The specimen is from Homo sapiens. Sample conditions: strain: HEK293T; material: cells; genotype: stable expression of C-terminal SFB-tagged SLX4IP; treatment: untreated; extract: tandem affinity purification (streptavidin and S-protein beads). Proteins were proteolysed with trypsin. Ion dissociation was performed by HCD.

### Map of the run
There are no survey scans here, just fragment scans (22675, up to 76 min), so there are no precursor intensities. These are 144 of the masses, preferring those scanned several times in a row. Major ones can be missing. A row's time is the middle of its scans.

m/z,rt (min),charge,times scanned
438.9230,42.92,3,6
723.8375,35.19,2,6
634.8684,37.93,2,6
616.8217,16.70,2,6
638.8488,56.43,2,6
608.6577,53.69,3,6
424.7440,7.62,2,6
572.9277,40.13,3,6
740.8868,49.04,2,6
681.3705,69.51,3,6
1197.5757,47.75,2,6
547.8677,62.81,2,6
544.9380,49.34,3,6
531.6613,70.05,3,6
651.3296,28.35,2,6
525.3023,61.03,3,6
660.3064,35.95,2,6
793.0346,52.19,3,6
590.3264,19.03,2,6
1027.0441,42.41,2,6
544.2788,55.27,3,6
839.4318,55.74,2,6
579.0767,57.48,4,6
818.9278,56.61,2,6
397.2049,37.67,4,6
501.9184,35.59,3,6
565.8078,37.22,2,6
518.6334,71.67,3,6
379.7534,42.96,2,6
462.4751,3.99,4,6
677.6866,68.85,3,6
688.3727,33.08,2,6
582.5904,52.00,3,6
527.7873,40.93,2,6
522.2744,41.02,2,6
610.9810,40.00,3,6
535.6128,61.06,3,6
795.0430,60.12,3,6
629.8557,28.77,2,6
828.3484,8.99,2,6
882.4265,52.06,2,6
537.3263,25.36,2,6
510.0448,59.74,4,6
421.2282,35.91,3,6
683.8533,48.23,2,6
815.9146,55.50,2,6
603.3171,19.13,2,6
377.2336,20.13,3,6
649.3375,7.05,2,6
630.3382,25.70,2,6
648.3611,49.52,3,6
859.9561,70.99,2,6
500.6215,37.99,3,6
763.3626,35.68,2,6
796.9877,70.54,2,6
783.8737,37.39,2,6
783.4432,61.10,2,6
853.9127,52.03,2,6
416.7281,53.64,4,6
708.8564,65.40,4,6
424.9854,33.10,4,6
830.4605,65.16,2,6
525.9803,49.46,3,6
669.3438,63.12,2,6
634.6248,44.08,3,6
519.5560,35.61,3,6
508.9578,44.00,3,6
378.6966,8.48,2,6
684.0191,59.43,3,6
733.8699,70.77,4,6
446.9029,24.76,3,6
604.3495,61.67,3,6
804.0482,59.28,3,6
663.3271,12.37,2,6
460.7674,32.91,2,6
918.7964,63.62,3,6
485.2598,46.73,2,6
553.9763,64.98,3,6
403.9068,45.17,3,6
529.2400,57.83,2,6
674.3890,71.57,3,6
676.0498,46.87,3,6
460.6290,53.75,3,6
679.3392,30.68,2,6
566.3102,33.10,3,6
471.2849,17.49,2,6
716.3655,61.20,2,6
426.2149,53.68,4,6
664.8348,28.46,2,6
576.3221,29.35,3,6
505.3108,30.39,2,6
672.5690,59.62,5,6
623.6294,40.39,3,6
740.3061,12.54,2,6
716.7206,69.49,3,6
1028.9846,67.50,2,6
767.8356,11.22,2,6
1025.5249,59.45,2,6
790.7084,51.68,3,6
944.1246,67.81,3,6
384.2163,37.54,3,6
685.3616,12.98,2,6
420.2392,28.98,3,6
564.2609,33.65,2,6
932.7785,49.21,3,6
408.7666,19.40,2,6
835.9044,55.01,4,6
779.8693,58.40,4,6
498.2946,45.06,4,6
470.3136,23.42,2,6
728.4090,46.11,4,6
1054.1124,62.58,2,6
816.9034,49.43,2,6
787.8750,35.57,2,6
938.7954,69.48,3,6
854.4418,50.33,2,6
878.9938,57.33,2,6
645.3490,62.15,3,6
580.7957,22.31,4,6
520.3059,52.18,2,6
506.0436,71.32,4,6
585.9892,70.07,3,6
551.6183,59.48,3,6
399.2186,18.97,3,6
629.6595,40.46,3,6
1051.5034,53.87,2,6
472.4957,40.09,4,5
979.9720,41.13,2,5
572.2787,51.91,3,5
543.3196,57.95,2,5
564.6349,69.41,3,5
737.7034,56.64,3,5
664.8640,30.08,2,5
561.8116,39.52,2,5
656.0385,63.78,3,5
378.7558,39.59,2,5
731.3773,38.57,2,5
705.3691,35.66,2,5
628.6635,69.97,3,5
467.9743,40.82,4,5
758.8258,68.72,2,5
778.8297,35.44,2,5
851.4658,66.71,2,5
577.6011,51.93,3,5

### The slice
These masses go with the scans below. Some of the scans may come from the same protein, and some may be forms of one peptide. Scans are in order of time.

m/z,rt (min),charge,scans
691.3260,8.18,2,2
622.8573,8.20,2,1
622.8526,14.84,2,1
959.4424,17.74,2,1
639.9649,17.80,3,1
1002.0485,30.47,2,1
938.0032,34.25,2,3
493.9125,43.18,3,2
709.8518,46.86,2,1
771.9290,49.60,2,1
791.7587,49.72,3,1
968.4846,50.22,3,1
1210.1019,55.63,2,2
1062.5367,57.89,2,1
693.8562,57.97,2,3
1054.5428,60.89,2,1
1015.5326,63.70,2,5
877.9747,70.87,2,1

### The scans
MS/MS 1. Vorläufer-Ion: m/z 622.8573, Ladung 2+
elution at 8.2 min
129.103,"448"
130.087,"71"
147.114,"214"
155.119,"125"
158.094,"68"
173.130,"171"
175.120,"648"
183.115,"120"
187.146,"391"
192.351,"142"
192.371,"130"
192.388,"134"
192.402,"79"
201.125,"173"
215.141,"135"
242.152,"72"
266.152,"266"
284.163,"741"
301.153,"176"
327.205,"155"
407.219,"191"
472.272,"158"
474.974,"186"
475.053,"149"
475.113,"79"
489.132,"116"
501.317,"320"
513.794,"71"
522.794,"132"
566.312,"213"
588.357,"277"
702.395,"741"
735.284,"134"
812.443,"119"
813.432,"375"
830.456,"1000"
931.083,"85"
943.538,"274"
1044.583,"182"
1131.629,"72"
Peak annotations:
830.46 → y7
284.16 → b3-H2O
175.12 → y1
187.15 → int TL-CO
813.43 → y7-NH3
943.54 → y8
566.31 → y10++
407.22 → y7-NH3++
1044.58 → y9
201.13 → b2
173.13 → a2
472.27 → y8++
215.14 → int TL
522.79 → y9++
183.12 → b2-H2O
812.44 → y7-H2O
1131.63 → y10
513.79 → y9-H2O++
158.09 → y1-NH3
Best match: ISTLDVDRVAR
Certainty: high, 99%
Next best: none

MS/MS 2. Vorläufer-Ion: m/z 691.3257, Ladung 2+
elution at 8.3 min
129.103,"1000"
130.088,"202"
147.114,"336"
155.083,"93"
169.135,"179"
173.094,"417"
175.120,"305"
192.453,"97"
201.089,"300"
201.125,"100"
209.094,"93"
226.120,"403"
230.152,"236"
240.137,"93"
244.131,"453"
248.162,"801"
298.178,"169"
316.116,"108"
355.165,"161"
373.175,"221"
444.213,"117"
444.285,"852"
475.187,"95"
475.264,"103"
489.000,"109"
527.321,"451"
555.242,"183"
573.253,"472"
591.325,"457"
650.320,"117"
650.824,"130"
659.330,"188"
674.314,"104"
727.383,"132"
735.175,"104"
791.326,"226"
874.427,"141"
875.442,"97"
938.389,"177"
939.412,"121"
Peak annotations:
129.10 → y1-H2O
444.29 → y4
248.16 → y2
573.25 → b5
591.33 → y5
244.13 → int DK
527.32 → y5-CH4SO
173.09 → a2
147.11 → y1
201.09 → b2
230.15 → y2-H2O
791.33 → b6
373.18 → int EDK
130.09 → y1-NH3
555.24 → b5-H2O
298.18 → int PVT
355.17 → int EDK-H2O
444.21 → b4
316.12 → b3
201.13 → int VT
Best match: AEDKEW[+31.9898]M[+15.9949]PVTK
Certainty: fairly high, 90%
Next best: none

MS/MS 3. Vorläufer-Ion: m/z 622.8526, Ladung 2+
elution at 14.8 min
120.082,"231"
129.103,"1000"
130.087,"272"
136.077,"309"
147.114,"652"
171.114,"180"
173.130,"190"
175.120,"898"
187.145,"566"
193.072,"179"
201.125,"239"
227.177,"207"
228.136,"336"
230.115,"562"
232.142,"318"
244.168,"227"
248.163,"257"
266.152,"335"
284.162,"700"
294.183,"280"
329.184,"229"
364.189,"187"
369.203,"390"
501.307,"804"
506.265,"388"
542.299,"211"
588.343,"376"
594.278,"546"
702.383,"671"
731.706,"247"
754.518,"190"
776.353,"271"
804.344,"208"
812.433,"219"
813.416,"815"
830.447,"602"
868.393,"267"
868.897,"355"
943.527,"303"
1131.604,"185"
The same precursor as scan 1, but 7 min later. The peaks in common include scan 1's b2, y1, y7, y8 and y10.
Peak annotations:
175.12 → y1
813.42 → y7-NH3
284.16 → b3-H2O
830.45 → y7
943.53 → y8
201.13 → b2
812.43 → y7-H2O
173.13 → a2
1131.60 → y10
Best match: ISTLDVDRVAR
Certainty: fairly high, 90%
Next best: none

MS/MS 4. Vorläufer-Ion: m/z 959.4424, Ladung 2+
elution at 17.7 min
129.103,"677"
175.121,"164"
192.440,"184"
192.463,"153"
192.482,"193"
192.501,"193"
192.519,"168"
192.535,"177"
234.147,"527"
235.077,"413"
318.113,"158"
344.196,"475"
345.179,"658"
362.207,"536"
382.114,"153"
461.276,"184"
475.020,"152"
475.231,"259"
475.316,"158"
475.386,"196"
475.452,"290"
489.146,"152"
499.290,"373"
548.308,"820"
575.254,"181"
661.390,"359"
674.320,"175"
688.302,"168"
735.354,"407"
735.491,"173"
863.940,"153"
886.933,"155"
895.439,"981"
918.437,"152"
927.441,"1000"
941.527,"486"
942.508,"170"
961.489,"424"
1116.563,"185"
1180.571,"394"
Peak annotations:
927.44 → p-CH4SO++
548.31 → y5
129.10 → y1-H2O
345.18 → y3-NH3
362.21 → y3
234.15 → y2
344.20 → y3-H2O
1180.57 → y10
661.39 → y6
1116.56 → y10-CH4SO
461.28 → y4
382.11 → b3
Best match: M[+31.9898]SMKEVDEQM[+15.9949]LSVQSK
Certainty: very low, 25%
Next best: MSM[+31.9898]KEVDEQM[+15.9949]LSVQSK, very low, 15%
Localization is not certain.

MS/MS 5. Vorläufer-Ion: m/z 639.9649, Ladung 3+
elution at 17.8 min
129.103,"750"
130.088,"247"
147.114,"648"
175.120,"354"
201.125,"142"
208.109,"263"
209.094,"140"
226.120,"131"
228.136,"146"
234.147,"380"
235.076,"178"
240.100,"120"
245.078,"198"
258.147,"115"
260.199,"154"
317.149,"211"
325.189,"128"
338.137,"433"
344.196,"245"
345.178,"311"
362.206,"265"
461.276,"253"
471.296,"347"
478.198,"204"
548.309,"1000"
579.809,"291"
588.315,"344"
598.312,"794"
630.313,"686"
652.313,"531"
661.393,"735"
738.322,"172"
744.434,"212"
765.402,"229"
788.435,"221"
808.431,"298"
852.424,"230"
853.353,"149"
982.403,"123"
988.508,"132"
Peak annotations:
548.31 → y5
129.10 → y1-H2O
661.39 → y6
147.11 → y1
234.15 → y2
345.18 → y3-NH3
808.43 → y7
362.21 → y3
461.28 → y4
130.09 → y1-NH3
344.20 → y3-H2O
744.43 → y7-CH4SO
738.32 → b6
853.35 → b7
982.40 → b8
Best match: MSM[+31.9898]KEVDEQM[+15.9949]LSVQSK
Certainty: low, 55%
Next best: M[+31.9898]SMKEVDEQM[+15.9949]LSVQSK, very low, 30%
Localization is not certain.

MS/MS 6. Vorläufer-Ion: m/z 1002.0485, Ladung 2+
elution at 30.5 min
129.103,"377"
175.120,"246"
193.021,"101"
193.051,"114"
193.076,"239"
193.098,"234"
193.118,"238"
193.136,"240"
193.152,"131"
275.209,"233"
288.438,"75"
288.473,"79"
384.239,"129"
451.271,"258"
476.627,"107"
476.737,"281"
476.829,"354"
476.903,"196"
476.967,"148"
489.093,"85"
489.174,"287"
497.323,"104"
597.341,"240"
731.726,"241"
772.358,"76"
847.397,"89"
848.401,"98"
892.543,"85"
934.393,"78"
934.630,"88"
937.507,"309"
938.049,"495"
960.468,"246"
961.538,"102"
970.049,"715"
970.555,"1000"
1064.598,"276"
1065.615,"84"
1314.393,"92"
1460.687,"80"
Peak annotations:
970.56 → p-CH4SO++ isotope
970.05 → p-CH4SO++
129.10 → y1-H2O
1064.60 → b11
275.21 → y2
384.24 → b3
497.32 → b4
892.54 → b9
Best match: LNRLPAAGVGDM[+15.9949]VM[+15.9949]ATVKK
Certainty: fairly high, 90%
Next best: none

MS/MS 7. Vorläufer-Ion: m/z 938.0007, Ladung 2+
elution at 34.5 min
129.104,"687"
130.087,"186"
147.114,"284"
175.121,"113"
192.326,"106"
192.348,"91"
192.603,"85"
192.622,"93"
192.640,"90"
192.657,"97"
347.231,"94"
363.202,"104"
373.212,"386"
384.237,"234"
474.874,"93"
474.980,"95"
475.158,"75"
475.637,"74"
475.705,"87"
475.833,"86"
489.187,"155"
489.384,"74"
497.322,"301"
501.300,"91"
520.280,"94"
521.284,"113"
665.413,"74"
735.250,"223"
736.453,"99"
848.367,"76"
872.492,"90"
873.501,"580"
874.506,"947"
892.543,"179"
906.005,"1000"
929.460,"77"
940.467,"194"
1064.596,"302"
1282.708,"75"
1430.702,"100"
Relative to scan 6, the neutral mass is about 128.10 Da lighter. The peaks in common include that scan's b3, b4, b9 and b11. Moved by the same mass: scan 6's y2 to 147.11 (y1 here).
Peak annotations:
906.01 → p-CH4SO++
129.10 → y1-H2O
1064.60 → b11
497.32 → b4
147.11 → y1
384.24 → b3
130.09 → y1-NH3
892.54 → b9
736.45 → b7
347.23 → y3
665.41 → b6
Best match: LNRLPAAGVGDM[+15.9949]VM[+15.9949]ATVK
Certainty: fairly high, 90%
Next best: none

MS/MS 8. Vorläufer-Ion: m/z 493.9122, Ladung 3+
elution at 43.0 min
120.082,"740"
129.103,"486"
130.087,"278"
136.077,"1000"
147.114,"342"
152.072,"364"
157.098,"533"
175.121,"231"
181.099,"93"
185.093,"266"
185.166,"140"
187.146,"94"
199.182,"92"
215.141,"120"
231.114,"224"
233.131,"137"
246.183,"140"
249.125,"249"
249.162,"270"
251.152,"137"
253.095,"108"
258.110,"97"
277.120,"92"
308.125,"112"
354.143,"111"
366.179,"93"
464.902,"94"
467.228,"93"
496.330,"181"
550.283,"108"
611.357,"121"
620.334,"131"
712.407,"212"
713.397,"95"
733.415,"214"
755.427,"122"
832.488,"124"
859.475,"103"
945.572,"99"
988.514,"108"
Peak annotations:
136.08 → imm Y
120.08 → imm F
129.10 → y1-H2O
147.11 → y1
130.09 → y1-NH3
712.41 → y6
496.33 → y4
246.18 → y2
611.36 → y5
354.14 → int TDH
988.51 → y8
550.28 → y9-NH3++
859.48 → y7
464.90 → y11+++
366.18 → int DHL
467.23 → int TDHL
Best match: SP[+15.9949]YQEFTDHLVK
Certainty: very low, 35%
Next best: none

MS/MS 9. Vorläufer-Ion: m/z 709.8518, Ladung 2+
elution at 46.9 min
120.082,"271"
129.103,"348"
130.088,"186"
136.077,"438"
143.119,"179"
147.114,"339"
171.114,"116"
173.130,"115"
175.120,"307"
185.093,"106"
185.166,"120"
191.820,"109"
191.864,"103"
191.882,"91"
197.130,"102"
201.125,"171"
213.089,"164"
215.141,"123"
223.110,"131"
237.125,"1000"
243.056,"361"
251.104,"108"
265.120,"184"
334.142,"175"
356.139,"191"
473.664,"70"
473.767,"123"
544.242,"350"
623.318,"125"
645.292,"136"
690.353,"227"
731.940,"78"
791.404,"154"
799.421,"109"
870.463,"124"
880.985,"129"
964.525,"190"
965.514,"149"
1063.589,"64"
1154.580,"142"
Peak annotations:
237.13 → a2
136.08 → imm Y
544.24 → int PDLW[+31.9898]
129.10 → y1-H2O
147.11 → y1
690.35 → y5
130.09 → y1-NH3
265.12 → b2
334.14 → b3-H2O
791.40 → y6
1154.58 → y9
Best match: TYSYLTPDLW[+31.9898]K
Certainty: very low, 35%
Next best: none

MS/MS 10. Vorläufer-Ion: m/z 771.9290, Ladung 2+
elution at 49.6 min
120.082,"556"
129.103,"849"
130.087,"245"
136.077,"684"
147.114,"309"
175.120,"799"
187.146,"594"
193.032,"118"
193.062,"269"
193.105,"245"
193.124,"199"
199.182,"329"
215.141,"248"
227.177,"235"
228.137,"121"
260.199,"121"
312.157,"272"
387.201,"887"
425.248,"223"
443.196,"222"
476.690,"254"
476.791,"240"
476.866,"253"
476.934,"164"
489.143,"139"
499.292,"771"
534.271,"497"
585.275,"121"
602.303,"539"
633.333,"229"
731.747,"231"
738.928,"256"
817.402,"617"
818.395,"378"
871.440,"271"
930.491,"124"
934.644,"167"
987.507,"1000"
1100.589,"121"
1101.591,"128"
Peak annotations:
987.51 → y8
175.12 → y1
817.40 → y6
602.30 → y4
199.18 → a2
227.18 → b2
425.25 → b4-H2O
1101.59 → y9 isotope
930.49 → y7
1100.59 → y9
585.28 → y4-NH3
Best match: LLDTIGISQPQW[+15.9949]R
Certainty: low, 60%
Next best: LLDTIGISQP[+15.9949]QWR, very low, 15%
Localization is not certain.

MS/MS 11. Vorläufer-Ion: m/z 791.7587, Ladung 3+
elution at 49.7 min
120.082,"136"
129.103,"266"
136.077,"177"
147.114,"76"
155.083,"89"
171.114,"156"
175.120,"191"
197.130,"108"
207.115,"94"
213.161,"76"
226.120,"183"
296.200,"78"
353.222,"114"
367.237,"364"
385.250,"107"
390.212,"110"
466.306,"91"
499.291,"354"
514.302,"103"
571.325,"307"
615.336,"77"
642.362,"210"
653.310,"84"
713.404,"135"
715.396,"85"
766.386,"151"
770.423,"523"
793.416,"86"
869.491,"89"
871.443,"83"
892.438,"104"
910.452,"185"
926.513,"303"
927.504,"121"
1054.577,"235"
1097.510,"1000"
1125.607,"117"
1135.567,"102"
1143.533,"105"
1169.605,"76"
Peak annotations:
770.42 → y8
571.33 → y5
926.51 → y10
1054.58 → y12
642.36 → y6
175.12 → y1
910.45 → b9
226.12 → int PGA
136.08 → imm Y
171.11 → int LG
713.40 → y7
1125.61 → y13
892.44 → b9-H2O
514.30 → y4
1135.57 → b12
869.49 → y9
155.08 → int PG
793.42 → b18-H2O++
653.31 → b6
Best match: HSYPPALGSPGALAGAGVGAAGPLER
Certainty: high, 99%
Next best: none

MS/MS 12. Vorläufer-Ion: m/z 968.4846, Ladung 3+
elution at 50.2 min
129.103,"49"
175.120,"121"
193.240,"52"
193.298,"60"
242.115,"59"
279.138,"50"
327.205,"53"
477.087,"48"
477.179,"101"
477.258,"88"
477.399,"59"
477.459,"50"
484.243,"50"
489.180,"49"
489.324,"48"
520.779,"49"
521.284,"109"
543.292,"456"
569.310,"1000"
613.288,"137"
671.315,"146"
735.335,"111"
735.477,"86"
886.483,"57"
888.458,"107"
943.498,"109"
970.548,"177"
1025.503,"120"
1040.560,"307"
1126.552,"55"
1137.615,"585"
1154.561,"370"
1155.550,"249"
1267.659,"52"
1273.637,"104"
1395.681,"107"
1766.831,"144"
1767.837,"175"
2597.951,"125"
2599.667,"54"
Peak annotations:
569.31 → y11++
1137.62 → y11
543.29 → y5
1154.56 → b12
1040.56 → y10
1767.84 → b18 isotope
671.32 → b7
1766.83 → b18
613.29 → int PSGLEE
175.12 → y1
1025.50 → b11
943.50 → y9
242.12 → int PSG
886.48 → y8
1126.55 → a12
484.24 → int PSGIE
520.78 → y10++
Best match: EAGARGEPSGIEPSGLEEPPGPFVPEAAR
Certainty: fairly high, 90%
Next best: none

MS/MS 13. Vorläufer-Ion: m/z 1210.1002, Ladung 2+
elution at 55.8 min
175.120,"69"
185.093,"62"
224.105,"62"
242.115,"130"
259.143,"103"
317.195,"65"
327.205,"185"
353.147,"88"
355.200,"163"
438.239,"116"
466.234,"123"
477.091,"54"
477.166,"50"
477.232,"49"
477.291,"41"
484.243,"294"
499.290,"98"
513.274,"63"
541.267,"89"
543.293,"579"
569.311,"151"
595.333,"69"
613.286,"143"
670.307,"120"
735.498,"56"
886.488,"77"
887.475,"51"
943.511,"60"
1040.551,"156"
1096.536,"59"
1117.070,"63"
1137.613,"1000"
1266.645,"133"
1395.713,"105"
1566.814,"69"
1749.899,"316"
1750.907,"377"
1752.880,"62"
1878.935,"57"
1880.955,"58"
Compared with scan 12, the neutral mass is about 484.25 Da lighter. Shared peaks include that scan's y1, y5, y8, y9, y10 and y11. Shifted by that mass: scan 12's b11 to 541.27 (b6 here), b12 to 670.31 (b7 here).
Peak annotations:
1137.61 → y11
543.29 → y5
1750.91 → y17 isotope
1749.90 → y17
484.24 → int PSGIE
355.20 → int PSGI
1040.55 → y10
613.29 → int PSGLEE
1266.65 → y12
242.12 → int PSG
670.31 → b7
1395.71 → y13
541.27 → b6
353.15 → b4-H2O
886.49 → y8
595.33 → int PPGPFV
175.12 → y1
317.20 → y3
513.27 → a6
1117.07 → y22++
185.09 → int PS
224.11 → int PSG-H2O
943.51 → y9
1878.94 → y18
Best match: GEPSGIEPSGLEEPPGPFVPEAAR
Certainty: fairly high, 90%
Next best: GEPSIGEPSGLEEPPGPFVPEAAR, very low, 5%
Two adjacent residues could be the other way round.

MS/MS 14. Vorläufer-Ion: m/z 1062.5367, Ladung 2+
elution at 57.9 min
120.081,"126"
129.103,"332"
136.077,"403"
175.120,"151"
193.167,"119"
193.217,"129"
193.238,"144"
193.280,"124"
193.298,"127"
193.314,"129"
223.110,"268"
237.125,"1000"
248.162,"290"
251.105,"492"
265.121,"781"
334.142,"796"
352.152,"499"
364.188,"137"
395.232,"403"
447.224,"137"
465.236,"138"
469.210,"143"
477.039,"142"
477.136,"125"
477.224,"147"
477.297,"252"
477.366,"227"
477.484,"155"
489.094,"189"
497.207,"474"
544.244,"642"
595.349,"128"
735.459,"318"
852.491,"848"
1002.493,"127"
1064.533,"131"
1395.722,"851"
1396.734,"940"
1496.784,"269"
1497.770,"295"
Peak annotations:
237.13 → a2
1396.73 → y11 isotope
1395.72 → y11
852.49 → y7
334.14 → b3-H2O
265.12 → b2
544.24 → int PDLW[+31.9898]
352.15 → b3
251.11 → int YS
497.21 → b4-H2O
136.08 → imm Y
395.23 → y3
129.10 → y1-H2O
248.16 → y2
1496.78 → y12
223.11 → int YS-CO
465.24 → int SYLT
364.19 → int SYL
595.35 → y5
120.08 → imm F
Best match: TYSYLTPDLW[+31.9898]KETVFTK
Certainty: fairly high, 85%
Next best: none

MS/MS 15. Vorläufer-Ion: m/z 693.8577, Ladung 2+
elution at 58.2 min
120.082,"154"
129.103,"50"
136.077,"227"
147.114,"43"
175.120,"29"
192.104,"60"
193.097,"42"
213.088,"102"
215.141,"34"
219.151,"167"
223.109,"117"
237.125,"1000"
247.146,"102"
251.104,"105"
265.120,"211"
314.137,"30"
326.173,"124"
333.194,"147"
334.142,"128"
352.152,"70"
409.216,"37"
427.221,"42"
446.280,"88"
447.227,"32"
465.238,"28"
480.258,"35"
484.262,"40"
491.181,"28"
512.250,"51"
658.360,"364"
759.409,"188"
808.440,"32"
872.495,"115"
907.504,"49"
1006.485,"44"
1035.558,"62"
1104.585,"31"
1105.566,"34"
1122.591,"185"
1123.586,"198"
Relative to scan 14, this peptide measures about 737.36 Da lighter. The peaks in common include that scan's b2 and b3. Shifted by that mass: that scan's y11 to 658.36 (y5 here), y12 to 759.41 (y6 here).
Peak annotations:
237.13 → a2
658.36 → y5
136.08 → imm Y
265.12 → b2
1123.59 → y9 isotope
759.41 → y6
1122.59 → y9
333.19 → y2
334.14 → b3-H2O
326.17 → int PDL
223.11 → int YS-CO
872.50 → y7
251.10 → int YS
213.09 → int PD
446.28 → y3
352.15 → b3
1035.56 → y8
512.25 → int PDLW
129.10 → y1-H2O
147.11 → y1
427.22 → int LTPD
215.14 → int LT
1105.57 → y9-NH3
1104.59 → y9-H2O
314.14 → int TPD
465.24 → int SYLT
Best match: TYSYLTPDLWK
Certainty: high, 99%
Next best: none

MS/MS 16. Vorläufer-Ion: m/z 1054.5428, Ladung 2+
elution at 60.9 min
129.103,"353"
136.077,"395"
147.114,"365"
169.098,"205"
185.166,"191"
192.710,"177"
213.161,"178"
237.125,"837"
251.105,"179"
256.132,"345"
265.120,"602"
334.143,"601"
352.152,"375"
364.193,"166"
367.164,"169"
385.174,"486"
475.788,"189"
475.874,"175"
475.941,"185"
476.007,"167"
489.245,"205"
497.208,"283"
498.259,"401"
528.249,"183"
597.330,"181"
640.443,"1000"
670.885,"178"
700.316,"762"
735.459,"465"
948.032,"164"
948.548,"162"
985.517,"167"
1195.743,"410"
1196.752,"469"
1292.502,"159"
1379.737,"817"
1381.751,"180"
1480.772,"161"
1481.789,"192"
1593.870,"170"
Peak annotations:
237.13 → a2
1379.74 → y11
265.12 → b2
334.14 → b3-H2O
136.08 → imm Y
352.15 → b3
147.11 → y1
129.10 → y1-H2O
497.21 → b4-H2O
528.25 → int PDLW[+15.9949]
1593.87 → y13
1480.77 → y12
Best match: TYSYLTPDLW[+15.9949]KETVFTK
Certainty: very low, 25%
Next best: TYSYLTP[+15.9949]DLWKETVFTK, very low, 5%
Localization is not certain.

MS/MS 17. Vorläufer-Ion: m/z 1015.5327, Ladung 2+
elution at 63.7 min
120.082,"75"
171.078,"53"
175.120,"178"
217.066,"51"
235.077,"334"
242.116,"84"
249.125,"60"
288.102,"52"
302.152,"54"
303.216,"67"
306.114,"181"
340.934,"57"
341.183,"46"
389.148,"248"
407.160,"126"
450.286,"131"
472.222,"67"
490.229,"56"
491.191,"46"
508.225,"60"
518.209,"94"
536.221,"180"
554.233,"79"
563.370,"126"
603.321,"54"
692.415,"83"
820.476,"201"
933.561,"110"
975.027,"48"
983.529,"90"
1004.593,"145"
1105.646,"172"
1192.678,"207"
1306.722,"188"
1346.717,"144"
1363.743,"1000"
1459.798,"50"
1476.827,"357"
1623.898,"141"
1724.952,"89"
Peak annotations:
1363.74 → y12
1476.83 → y13
235.08 → b2
389.15 → b4-H2O
1192.68 → y10
820.48 → y6
1306.72 → y11
306.11 → b3
536.22 → b5-H2O
175.12 → y1
1105.65 → y9
1004.59 → y8
1346.72 → y12-NH3
1623.90 → y14
450.29 → y3
563.37 → y4
407.16 → b4
933.56 → y7
983.53 → p-CH4SO++
1724.95 → y15
242.12 → b3-CH4SO
692.42 → y5
554.23 → b5
120.08 → imm F
303.22 → y2
249.13 → int TF
603.32 → b6-CH4SO
171.08 → b2-CH4SO
288.10 → b3-H2O
217.07 → b2-H2O
1459.80 → y13-NH3
Best match: M[+15.9949]SATFIGNSTAIQELFKR
Certainty: fairly high, 85%
Next best: none

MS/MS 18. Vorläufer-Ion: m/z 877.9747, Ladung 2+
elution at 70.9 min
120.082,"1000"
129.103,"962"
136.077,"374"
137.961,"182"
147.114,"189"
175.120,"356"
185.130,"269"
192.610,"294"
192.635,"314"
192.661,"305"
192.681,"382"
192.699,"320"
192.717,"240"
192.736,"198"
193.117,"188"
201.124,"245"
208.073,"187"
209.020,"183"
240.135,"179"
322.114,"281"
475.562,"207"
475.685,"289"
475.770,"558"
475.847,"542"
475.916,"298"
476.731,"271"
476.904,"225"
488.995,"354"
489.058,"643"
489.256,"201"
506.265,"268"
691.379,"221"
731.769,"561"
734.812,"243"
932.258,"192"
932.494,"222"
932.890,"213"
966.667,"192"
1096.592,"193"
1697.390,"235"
Peak annotations: nothing assigned
Best match: unassigned

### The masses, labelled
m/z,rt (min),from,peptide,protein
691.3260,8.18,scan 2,AEDKEW[+31.9898]M[+15.9949]PVTK,RPS2
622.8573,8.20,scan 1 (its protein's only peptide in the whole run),ISTLDVDRVAR,DZIP1L (rests on one peptide)
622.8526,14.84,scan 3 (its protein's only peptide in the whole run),ISTLDVDRVAR,DZIP1L (rests on one peptide)
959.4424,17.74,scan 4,M[+31.9898]SMKEVDEQM[+15.9949]LSVQSK (only a guess),"TUBB4A, if the peptide is right"
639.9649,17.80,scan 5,MSM[+31.9898]KEVDEQM[+15.9949]LSVQSK (site uncertain),TUBB4A
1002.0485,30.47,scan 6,LNRLPAAGVGDM[+15.9949]VM[+15.9949]ATVKK,RPL23
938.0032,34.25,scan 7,LNRLPAAGVGDM[+15.9949]VM[+15.9949]ATVK,RPL23
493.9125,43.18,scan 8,SP[+15.9949]YQEFTDHLVK (only a guess),"RPS2, if the peptide is right"
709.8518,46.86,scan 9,TYSYLTPDLW[+31.9898]K (only a guess),"RPS2, if the peptide is right"
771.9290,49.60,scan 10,LLDTIGISQPQW[+15.9949]R (uncertain),"CAD, if the peptide is right"
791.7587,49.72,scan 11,HSYPPALGSPGALAGAGVGAAGPLER,AJUBA
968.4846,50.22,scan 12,EAGARGEPSGIEPSGLEEPPGPFVPEAAR,AJUBA
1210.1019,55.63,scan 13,GEPSGIEPSGLEEPPGPFVPEAAR,AJUBA
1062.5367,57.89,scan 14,TYSYLTPDLW[+31.9898]KETVFTK,RPS2
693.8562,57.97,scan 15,TYSYLTPDLWK,RPS2
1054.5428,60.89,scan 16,TYSYLTPDLW[+15.9949]KETVFTK (only a guess),"RPS2, if the peptide is right"
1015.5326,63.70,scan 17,M[+15.9949]SATFIGNSTAIQELFKR,TUBB4B (or a close relative)
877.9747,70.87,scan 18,unknown,-

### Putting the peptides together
- Scans 2, 14 and 15: 3 peptides of Small ribosomal subunit protein uS5 (RPS2, P15880). These scans cover residues 55-65 and 247-263 of its 293 residues. Scans 8, 9 and 16 may belong here too.
- Scans 6 and 7: 2 peptides of Large ribosomal subunit protein uL14 (RPL23, P62829). These scans cover residues 49-67 of its 140 residues.
- Scans 11, 12 and 13: 3 peptides of LIM domain-containing protein ajuba (AJUBA, Q96IF1). These scans cover residues 229-254 and 294-322 of its 538 residues.